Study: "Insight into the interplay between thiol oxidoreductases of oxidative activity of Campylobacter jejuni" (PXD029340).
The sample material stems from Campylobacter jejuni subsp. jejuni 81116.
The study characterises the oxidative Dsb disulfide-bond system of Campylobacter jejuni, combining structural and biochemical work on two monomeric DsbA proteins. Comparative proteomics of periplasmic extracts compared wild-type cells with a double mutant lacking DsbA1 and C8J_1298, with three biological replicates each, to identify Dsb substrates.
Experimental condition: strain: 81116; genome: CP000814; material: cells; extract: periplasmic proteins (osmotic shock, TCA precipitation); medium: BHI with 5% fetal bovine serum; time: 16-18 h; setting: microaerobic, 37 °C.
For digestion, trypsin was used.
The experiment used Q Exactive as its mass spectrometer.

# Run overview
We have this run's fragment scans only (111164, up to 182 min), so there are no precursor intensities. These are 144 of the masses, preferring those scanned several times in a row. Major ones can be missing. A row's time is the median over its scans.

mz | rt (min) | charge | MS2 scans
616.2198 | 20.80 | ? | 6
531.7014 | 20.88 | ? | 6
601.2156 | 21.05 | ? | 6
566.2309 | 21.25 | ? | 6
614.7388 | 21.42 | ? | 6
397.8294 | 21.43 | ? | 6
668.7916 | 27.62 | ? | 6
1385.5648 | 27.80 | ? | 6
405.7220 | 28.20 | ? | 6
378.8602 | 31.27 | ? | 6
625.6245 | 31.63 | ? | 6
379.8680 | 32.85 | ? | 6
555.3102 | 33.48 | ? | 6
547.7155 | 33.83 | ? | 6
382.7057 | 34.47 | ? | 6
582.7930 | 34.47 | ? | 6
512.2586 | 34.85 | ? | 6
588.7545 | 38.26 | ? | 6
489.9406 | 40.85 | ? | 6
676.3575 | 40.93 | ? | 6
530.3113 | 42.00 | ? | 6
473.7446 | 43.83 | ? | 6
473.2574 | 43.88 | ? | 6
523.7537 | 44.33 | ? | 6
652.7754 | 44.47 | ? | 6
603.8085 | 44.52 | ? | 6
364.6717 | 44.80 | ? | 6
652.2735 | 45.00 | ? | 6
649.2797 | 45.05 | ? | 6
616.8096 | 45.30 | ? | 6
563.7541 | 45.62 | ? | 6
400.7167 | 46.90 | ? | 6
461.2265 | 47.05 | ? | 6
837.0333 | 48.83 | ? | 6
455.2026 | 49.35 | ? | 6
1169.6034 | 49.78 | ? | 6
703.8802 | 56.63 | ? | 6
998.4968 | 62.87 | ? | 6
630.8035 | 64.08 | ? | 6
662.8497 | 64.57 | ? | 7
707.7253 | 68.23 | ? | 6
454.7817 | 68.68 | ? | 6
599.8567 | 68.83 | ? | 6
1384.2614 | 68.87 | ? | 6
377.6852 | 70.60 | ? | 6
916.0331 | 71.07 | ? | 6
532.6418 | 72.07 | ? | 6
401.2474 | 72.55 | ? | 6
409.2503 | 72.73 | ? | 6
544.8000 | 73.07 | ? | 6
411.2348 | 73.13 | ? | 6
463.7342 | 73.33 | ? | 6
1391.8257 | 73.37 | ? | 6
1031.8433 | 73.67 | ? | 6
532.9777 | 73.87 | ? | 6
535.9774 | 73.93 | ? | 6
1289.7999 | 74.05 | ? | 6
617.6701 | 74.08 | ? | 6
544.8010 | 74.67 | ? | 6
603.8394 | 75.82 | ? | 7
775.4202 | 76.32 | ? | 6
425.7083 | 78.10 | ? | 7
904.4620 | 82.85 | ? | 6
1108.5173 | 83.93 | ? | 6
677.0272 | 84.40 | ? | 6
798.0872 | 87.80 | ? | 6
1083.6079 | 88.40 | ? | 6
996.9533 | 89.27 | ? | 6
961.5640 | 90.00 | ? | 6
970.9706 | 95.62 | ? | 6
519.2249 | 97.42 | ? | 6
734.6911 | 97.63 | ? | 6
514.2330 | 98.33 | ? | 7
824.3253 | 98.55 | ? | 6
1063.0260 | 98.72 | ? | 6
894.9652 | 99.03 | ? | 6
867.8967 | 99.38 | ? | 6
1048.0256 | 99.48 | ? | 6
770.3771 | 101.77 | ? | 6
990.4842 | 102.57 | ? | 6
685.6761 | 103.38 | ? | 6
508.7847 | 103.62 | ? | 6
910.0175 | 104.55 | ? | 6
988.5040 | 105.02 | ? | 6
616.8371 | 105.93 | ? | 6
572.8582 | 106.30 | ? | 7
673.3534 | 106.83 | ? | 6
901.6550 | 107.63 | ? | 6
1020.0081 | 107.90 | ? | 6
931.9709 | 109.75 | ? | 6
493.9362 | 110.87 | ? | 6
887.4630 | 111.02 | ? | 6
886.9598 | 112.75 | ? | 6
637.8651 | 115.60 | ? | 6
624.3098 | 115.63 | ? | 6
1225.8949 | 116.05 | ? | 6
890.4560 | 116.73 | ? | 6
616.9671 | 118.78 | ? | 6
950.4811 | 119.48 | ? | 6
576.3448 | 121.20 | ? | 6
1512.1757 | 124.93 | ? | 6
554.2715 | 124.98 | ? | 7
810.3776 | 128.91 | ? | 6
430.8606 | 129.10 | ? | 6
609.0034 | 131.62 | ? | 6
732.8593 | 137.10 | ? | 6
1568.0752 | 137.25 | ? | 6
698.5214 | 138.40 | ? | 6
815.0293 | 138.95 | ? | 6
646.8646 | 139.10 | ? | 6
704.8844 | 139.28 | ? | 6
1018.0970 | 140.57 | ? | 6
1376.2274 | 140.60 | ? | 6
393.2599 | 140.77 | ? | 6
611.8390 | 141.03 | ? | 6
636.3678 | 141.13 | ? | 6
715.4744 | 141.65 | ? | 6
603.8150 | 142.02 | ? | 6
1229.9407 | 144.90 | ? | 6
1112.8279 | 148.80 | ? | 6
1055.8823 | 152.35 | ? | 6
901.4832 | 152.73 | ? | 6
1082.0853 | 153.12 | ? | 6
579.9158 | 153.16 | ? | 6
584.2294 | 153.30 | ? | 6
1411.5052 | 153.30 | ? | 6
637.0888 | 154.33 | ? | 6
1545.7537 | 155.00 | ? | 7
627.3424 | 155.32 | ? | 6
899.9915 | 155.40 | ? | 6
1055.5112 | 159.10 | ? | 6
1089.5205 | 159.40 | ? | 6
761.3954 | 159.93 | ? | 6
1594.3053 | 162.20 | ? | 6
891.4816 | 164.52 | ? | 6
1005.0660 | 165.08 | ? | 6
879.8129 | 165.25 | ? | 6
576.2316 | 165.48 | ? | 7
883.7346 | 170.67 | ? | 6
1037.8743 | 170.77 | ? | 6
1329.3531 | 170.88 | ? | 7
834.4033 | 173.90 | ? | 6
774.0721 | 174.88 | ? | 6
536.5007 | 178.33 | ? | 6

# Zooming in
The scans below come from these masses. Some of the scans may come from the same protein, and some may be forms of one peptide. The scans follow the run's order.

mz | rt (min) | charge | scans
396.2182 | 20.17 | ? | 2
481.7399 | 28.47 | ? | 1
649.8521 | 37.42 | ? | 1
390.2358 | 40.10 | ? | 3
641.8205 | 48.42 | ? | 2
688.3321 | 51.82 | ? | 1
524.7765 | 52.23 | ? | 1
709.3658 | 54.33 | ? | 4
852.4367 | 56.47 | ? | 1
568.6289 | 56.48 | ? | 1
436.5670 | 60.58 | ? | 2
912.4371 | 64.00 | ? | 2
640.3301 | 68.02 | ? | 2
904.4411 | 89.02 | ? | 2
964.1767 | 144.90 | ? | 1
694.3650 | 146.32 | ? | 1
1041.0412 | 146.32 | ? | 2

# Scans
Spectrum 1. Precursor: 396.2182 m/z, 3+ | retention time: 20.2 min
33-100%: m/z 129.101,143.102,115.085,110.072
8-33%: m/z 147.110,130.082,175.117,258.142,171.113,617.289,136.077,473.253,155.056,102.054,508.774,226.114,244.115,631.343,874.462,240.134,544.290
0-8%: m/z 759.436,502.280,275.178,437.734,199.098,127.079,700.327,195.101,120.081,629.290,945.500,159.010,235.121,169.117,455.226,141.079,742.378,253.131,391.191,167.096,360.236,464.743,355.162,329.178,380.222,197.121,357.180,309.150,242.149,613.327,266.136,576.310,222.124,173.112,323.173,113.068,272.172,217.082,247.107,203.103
Candidate sequences:
1. VAAADKENIQK - 0.99
Annotated peaks: imm. E = 102.054, y1-H2O = 129.101, b2 = 171.113, b3 = 242.149, y2-NH3 = 258.142, y6++ = 380.222, y7++ = 437.734, y8-NH3++ = 464.743, y8++ = 473.253, y9++ = 508.774, y10++ = 544.290, y5-H2O = 613.327, y5 = 631.343, y6 = 759.436, y7 = 874.462, y8 = 945.500

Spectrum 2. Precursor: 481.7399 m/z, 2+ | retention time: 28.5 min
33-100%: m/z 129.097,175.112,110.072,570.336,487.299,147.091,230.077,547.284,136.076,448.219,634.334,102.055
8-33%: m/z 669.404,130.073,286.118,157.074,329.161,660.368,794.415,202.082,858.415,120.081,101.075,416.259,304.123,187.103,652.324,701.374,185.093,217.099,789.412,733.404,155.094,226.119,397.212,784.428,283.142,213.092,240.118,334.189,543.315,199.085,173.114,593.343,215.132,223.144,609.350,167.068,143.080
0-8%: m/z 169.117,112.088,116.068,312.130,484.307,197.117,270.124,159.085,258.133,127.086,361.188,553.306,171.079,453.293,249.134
Candidate sequences:
1. NDVM(ox)ALQR - 0.90
Annotated peaks: imm. R-NH3 = 112.088, a2 = 202.082, b2 = 230.077, y3 = 416.259, y4 = 487.299, y5-CH4SO = 570.336, y5 = 634.334, y6-CH4SO = 669.404, y6 = 733.404, y7-CH4SO = 784.428

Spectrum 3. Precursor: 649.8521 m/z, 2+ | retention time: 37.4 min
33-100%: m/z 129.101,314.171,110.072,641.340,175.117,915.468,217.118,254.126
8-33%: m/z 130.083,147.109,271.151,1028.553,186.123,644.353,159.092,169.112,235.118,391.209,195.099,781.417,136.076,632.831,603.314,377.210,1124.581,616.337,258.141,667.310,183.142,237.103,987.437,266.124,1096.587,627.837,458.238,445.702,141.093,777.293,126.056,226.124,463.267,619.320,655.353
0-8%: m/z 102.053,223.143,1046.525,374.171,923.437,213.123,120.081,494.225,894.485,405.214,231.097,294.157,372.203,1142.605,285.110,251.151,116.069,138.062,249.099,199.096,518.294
Candidate sequences:
1. NRLPYHITER - 0.99
Annotated peaks: imm. H = 110.072, imm. Y = 136.076, y1 = 175.117, int. TE = 231.097, int. HI = 251.151, b2-NH3 = 254.126, b2 = 271.151, b6++ = 391.209, y3 = 405.214, y7++ = 458.238, y4 = 518.294, precursor-NH3++ = 641.340, b5 = 644.353, y5 = 655.353, b6 = 781.417, y7 = 915.468, y8 = 1028.553, a9 = 1096.587, b9 = 1124.581

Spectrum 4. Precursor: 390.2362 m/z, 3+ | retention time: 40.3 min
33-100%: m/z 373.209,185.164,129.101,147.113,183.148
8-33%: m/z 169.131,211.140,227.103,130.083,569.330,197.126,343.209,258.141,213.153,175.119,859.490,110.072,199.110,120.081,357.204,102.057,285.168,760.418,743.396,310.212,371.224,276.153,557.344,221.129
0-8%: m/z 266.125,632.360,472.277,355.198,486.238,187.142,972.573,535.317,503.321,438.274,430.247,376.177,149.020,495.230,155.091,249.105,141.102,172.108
Candidate sequences:
1. VPLVQEEVKK - 0.99
Annotated peaks: y1-H2O = 129.101, y1 = 147.113, a2 = 169.131, b2 = 197.126, b3 = 310.212, y7++ = 430.247, int. PLVQ = 438.274, y4 = 503.321, y9++ = 535.317, y5 = 632.360, y6-NH3 = 743.396, y6 = 760.418, y7 = 859.490, y8 = 972.573

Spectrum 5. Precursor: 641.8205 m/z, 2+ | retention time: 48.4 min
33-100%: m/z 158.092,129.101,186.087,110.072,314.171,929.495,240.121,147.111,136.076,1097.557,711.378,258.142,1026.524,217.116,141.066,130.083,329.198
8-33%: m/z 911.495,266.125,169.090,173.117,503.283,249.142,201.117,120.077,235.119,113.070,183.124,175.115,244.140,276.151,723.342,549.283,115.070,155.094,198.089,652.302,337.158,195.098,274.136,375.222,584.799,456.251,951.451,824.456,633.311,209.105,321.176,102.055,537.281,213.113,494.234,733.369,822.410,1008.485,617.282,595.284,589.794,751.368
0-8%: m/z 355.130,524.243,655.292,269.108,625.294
Candidate sequences:
1. NAADSLAHQVEK - 0.99
Annotated peaks: imm. E = 102.055, imm. H = 110.072, y1-H2O = 129.101, y1 = 147.111, a2 = 158.092, b2 = 186.087, int. AH = 209.105, y2-H2O = 258.142, int. HQ = 266.125, y3 = 375.222, y8++ = 456.251, int. HQVE = 494.234, y4 = 503.283, y10++ = 549.283, y11++ = 584.799, b7-H2O = 625.294, precursor-NH3++ = 633.311, y6 = 711.378, y7 = 824.456, y8 = 911.495, y9 = 1026.524, y10 = 1097.557

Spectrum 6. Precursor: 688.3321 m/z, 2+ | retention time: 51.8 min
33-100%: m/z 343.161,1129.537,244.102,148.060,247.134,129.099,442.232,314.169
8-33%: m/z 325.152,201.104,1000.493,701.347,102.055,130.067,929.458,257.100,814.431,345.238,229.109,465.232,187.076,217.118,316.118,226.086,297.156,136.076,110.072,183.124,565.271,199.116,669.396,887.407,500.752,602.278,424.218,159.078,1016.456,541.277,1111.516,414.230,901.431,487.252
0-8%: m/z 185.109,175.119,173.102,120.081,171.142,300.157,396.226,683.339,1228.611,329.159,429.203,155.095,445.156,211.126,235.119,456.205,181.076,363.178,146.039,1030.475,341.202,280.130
Candidate sequences:
1. KKDDDVIDAEVE - 0.99
Annotated peaks: imm. E = 102.055, y1 = 148.060, int. IDA = 300.157, y4-H2O = 429.203, int. DDDV = 445.156, b8++ = 465.232, b4 = 487.252, b9++ = 500.752, b10++ = 565.271, b5 = 602.278, b6-H2O = 683.339, b6 = 701.347, b7 = 814.431, b8 = 929.458, b9 = 1000.493, b10 = 1129.537, b11 = 1228.611

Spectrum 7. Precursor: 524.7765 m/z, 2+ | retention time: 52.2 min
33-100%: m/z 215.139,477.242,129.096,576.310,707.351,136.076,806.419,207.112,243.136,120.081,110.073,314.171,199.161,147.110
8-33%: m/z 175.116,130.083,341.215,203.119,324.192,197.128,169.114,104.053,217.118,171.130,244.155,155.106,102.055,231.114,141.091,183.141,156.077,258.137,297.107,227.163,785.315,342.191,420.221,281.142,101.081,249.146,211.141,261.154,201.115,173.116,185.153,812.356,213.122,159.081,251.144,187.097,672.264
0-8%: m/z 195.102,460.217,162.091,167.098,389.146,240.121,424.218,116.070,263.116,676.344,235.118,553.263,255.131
Candidate sequences:
1. EIVMVGGSTR - 0.99
Annotated peaks: a1 = 102.055, imm. M = 104.053, a2 = 215.139, b2 = 243.136, b3-H2O = 324.192, y4 = 420.221, y5-NH3 = 460.217, y5 = 477.242, y6 = 576.310, y7 = 707.351, y8 = 806.419

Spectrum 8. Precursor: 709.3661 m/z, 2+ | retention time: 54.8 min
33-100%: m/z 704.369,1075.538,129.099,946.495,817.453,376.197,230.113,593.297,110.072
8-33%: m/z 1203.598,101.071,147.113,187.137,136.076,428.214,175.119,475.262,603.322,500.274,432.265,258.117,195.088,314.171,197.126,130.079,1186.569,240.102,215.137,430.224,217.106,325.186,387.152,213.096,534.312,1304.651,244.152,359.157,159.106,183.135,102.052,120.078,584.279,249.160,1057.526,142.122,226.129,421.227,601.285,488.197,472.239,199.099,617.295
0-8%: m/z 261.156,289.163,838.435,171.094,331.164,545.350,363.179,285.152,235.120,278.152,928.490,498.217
Candidate sequences:
1. ITQEEITQVSNR - 0.99
Annotated peaks: imm. Q = 101.071, y1 = 175.119, b2-H2O = 197.126, b2 = 215.137, int. TQ = 230.113, y2 = 289.163, b3-H2O = 325.186, int. TQE = 359.157, y3 = 376.197, int. QEE = 387.152, b4 = 472.239, y4 = 475.262, int. TQEE = 488.197, y10-H2O++ = 593.297, b5 = 601.285, y5 = 603.322, y6 = 704.369, y7 = 817.453, y8-H2O = 928.490, y8 = 946.495, y9-H2O = 1057.526, y9 = 1075.538, y10-NH3 = 1186.569, y10 = 1203.598, y11 = 1304.651

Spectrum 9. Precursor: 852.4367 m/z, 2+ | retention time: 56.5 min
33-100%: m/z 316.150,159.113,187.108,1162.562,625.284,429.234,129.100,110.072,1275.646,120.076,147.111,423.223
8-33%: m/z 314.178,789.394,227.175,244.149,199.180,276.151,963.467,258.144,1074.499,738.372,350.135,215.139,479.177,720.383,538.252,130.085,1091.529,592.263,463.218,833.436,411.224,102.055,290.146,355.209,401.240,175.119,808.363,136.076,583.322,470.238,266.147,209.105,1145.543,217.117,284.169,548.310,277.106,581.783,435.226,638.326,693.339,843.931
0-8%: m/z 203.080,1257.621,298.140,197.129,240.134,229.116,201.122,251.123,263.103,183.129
Candidate sequences:
1. SVEILAQNEHLDAHK - 0.99
Annotated peaks: imm. E = 102.055, imm. H = 110.072, y1-NH3 = 130.085, y1 = 147.111, a2 = 159.113, b2 = 187.108, int. IL-CO = 199.180, int. AH = 209.105, int. IL = 227.175, y2 = 284.169, b3-H2O = 298.140, b3 = 316.150, y3 = 355.209, a4 = 401.240, b4-H2O = 411.224, b4 = 429.234, y4 = 470.238, y10++ = 581.783, y5 = 583.322, y11++ = 638.326, y6 = 720.383, precursor-NH3++ = 843.931, y8 = 963.467, y9-NH3 = 1074.499, y9 = 1091.529, y10-NH3 = 1145.543, y10 = 1162.562, y11-H2O = 1257.621, y11 = 1275.646

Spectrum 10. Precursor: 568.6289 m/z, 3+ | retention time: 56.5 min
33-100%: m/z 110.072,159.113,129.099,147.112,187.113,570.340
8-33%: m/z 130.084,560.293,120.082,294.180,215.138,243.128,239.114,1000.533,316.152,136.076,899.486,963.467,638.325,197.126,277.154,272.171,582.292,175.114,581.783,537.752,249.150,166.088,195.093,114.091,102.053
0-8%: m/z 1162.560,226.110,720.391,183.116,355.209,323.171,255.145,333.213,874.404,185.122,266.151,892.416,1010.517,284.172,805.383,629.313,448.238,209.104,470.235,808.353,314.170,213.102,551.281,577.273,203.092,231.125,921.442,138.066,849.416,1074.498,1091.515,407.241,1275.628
The same neutral mass as scan 9, in a different charge state and at about the same time. The peaks in common include that scan's y4, y6, y8, y9, y10, y10++, y11 and y11++.
Candidate sequences:
1. SVEILAQNEHLDAHK - 0.99
Annotated peaks: imm. H = 110.072, y1-NH3 = 130.084, y1 = 147.112, a2 = 159.113, int. AH = 209.104, y2 = 284.172, b3 = 316.152, y3 = 355.209, y4 = 470.235, y9-NH3++ = 537.752, y10++ = 581.783, y11-H2O++ = 629.313, y11++ = 638.325, y6 = 720.391, y7 = 849.416, y8 = 963.467, y9-NH3 = 1074.498, y9 = 1091.515, y10 = 1162.560, y11 = 1275.628

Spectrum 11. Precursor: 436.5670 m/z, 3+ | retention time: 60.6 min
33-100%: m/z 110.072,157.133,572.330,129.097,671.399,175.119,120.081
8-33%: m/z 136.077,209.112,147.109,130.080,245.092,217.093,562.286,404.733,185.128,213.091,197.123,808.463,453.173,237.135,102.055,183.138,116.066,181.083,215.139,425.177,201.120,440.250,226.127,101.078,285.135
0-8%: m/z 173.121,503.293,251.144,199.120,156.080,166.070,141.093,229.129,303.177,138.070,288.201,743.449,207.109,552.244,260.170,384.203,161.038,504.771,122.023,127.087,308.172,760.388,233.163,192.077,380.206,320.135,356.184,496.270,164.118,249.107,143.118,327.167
Candidate sequences:
1. ALDEAHVHFLR - 0.99
Annotated peaks: imm. E = 102.055, imm. H = 110.072, imm. F = 120.081, a2 = 157.133, y1 = 175.119, b2 = 185.128, int. HV = 237.135, int. HF = 285.135, y2 = 288.201, int. AHV = 308.172, int. VHF = 384.203, y6++ = 404.733, y7++ = 440.250, int. DEAH = 453.173, y8++ = 504.771, y9++ = 562.286, y4 = 572.330, y5 = 671.399, y6 = 808.463

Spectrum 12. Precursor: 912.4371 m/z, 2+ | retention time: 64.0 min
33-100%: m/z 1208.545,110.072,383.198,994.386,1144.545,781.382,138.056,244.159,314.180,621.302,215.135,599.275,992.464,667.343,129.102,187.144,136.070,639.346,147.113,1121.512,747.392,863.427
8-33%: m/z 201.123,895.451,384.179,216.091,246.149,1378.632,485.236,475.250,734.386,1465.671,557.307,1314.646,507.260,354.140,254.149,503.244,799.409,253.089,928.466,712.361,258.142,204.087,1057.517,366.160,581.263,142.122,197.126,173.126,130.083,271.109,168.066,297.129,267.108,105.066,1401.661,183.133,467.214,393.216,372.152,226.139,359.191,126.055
Candidate sequences:
1. ITGSSGLSEEEINNM(ox)VK - 0.99
Annotated peaks: y1-H2O = 129.102, y1 = 147.113, a2 = 187.144, b2-H2O = 197.126, b3-H2O = 254.149, int. SGL = 258.142, b4 = 359.191, y3 = 393.216, a6 = 475.250, b6-H2O = 485.236, b6 = 503.244, y4 = 507.260, y5-CH4SO = 557.307, y5 = 621.302, y6 = 734.386, y7 = 863.427, y8-CH4SO = 928.466, y8 = 992.464, y9-CH4SO = 1057.517, y9 = 1121.512, y10-CH4SO = 1144.545, y10 = 1208.545, y12-CH4SO = 1314.646, y13 = 1465.671

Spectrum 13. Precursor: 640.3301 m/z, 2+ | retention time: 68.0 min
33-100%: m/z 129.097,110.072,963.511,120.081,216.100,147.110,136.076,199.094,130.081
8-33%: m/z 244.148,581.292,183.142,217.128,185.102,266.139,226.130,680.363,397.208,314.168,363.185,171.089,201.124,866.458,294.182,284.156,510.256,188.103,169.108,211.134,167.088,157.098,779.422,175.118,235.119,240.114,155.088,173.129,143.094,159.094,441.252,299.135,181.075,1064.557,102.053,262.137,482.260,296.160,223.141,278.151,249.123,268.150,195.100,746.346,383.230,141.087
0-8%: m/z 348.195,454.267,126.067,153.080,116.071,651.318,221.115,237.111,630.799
Candidate sequences:
1. NTTPSVVAFTDK - 0.99
Annotated peaks: imm. F = 120.081, y1 = 147.110, a2 = 188.103, b2 = 216.100, y2 = 262.137, b3-H2O = 299.135, y3 = 363.185, int. PSVV = 383.230, int. PSVVA = 454.267, y9++ = 482.260, y4 = 510.256, y5 = 581.292, y6 = 680.363, y7 = 779.422, y8 = 866.458, y9 = 963.511, y10 = 1064.557

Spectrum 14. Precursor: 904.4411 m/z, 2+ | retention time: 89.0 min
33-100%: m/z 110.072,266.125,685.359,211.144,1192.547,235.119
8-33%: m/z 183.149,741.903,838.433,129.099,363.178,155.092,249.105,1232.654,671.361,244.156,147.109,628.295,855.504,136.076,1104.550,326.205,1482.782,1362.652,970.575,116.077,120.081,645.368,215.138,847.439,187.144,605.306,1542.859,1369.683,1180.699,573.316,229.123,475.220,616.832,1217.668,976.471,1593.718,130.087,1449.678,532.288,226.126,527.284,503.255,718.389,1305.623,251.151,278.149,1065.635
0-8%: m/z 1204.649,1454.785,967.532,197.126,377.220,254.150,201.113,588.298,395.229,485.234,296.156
Compared with scan 12, this peptide measures about 15.99 Da lighter. Moved by the same mass: scan 12's y3 to 377.220, y5 to 605.306, y6 to 718.389, y7 to 847.439, y8 to 976.471.
Candidate sequences:
1. ITGSSGLSEEEINNMVK - 0.99
Annotated peaks: y1-NH3 = 130.087, a2 = 187.144, b2-H2O = 197.126, b2 = 215.138, b3-H2O = 254.150, y3 = 377.220, b6-H2O = 485.234, y5 = 605.306, y6 = 718.389, y7 = 847.439, y8 = 976.471, y10 = 1192.547, y11 = 1305.623, y12 = 1362.652, y13 = 1449.678, y15 = 1593.718

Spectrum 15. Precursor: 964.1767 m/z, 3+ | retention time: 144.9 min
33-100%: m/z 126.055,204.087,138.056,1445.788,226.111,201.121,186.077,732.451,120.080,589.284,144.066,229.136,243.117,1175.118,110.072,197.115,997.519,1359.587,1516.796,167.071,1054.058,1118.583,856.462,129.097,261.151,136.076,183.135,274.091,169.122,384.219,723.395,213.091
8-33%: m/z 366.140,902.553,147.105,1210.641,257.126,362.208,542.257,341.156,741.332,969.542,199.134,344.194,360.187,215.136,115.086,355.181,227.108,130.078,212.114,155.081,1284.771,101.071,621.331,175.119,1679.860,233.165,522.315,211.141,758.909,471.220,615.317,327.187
Candidate sequences:
1. DLNQALEISNLYAPEHLIIQTQNPR - 0.99
Annotated peaks: imm. Q = 101.071, imm. H = 110.072, imm. Y = 136.076, y1 = 175.119, a2 = 201.121, b4 = 471.220, b5 = 542.257, y5 = 615.317, y12++ = 723.395, y13++ = 758.909, y7 = 856.462, y8 = 969.542, y17++ = 997.519, y18++ = 1054.058, y19++ = 1118.583, y20++ = 1175.118, y21++ = 1210.641, y12 = 1445.788, y13 = 1516.796, y14 = 1679.860

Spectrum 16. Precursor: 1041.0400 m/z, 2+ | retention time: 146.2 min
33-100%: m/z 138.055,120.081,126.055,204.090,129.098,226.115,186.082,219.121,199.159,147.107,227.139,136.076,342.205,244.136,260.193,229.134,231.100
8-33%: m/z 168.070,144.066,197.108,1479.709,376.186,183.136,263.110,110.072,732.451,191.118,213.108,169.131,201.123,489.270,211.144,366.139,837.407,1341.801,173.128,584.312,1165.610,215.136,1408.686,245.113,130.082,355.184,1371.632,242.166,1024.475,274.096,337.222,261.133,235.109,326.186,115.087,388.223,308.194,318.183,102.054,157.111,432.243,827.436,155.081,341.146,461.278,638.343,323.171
Candidate sequences:
1. LIDFLANEFKDETGIDLK - 0.90
Annotated peaks: imm. E = 102.054, imm. F = 120.081, y2 = 260.193, b3 = 342.205, a4 = 461.278, b4 = 489.270, y10 = 1165.610, y12 = 1408.686, y13 = 1479.709

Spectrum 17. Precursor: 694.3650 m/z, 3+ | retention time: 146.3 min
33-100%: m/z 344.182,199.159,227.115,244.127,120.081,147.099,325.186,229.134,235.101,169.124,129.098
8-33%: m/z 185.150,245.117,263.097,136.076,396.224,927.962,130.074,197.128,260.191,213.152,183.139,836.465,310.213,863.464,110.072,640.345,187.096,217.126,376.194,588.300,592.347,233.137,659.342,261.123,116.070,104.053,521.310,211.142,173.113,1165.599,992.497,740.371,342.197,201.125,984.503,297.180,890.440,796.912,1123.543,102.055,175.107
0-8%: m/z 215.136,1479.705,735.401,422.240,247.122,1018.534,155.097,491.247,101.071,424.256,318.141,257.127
The same neutral mass as scan 16, at another charge and at about the same time. The peaks in common include that scan's b3, y2, y10 and y13.
Candidate sequences:
1. LIDFLANEFKDETGIDLK - 0.90
Annotated peaks: imm. E = 102.055, imm. F = 120.081, y2 = 260.191, b3 = 342.197, y13++ = 740.371, y14++ = 796.912, y8 = 890.440, y16++ = 927.962, y17++ = 984.503, y9 = 1018.534, y10 = 1165.599, y13 = 1479.705

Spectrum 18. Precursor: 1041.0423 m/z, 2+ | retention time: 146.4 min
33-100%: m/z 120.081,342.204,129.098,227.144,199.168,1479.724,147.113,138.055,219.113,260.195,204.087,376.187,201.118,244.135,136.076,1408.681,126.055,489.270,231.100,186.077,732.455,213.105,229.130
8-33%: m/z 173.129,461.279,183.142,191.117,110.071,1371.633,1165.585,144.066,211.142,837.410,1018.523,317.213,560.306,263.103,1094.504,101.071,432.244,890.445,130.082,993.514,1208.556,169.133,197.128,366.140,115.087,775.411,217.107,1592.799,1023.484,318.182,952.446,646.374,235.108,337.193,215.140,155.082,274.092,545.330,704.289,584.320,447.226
The same neutral mass as scan 17, at another charge and at about the same time. Shared peaks include that scan's b3, y2, y8, y9, y10 and y13.
Candidate sequences:
1. LIDFLANEFKDETGIDLK - 0.99
Annotated peaks: imm. F = 120.081, y1 = 147.113, y2 = 260.195, b3 = 342.204, int. IDF = 376.187, b4 = 489.270, y5 = 545.330, y6 = 646.374, y7 = 775.411, y8 = 890.445, y9 = 1018.523, y10 = 1165.585, y12 = 1408.681, y13 = 1479.724, y14 = 1592.799

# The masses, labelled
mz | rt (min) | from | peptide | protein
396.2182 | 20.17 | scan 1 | VAAADKENIQK | dnaK
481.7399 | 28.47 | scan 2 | NDVM(ox)ALQR | dnaK
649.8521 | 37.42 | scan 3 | NRLPYHITER | dnaK
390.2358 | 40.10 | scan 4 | VPLVQEEVKK | dnaK
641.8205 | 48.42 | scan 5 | NAADSLAHQVEK | dnaK
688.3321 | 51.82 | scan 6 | KKDDDVIDAEVE | dnaK
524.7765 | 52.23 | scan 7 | EIVMVGGSTR | dnaK
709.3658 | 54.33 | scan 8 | ITQEEITQVSNR | hisD
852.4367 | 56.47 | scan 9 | SVEILAQNEHLDAHK | hisD
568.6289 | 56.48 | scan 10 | SVEILAQNEHLDAHK | hisD
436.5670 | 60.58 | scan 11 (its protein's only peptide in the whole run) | ALDEAHVHFLR | Phospho-2-dehydro-3-deoxyheptonate aldolase (A0A5T0PY29) (rests on one peptide)
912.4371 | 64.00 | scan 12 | ITGSSGLSEEEINNM(ox)VK | dnaK
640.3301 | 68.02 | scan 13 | NTTPSVVAFTDK | dnaK
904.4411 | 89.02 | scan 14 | ITGSSGLSEEEINNMVK | dnaK
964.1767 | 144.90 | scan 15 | DLNQALEISNLYAPEHLIIQTQNPR | hisD
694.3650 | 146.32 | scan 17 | LIDFLANEFKDETGIDLK | dnaK
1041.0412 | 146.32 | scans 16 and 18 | LIDFLANEFKDETGIDLK | dnaK

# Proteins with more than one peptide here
- Scans 1, 2, 3, 4, 5, 6, 7, 12, 13, 14, 16, 17 and 18: 10 peptides of Chaperone protein DnaK (dnaK, A8FLH2). These scans cover residues 34-45, 87-96, 230-255, 330-349, 495-511, 531-542, 551-561 and 612-623 of its 623 residues.
- Scans 8, 9, 10 and 15: 3 peptides of Histidinol dehydrogenase (hisD, A0A5T1S6R2). These scans cover residues 65-76, 309-333 and 403-417 of its 428 residues.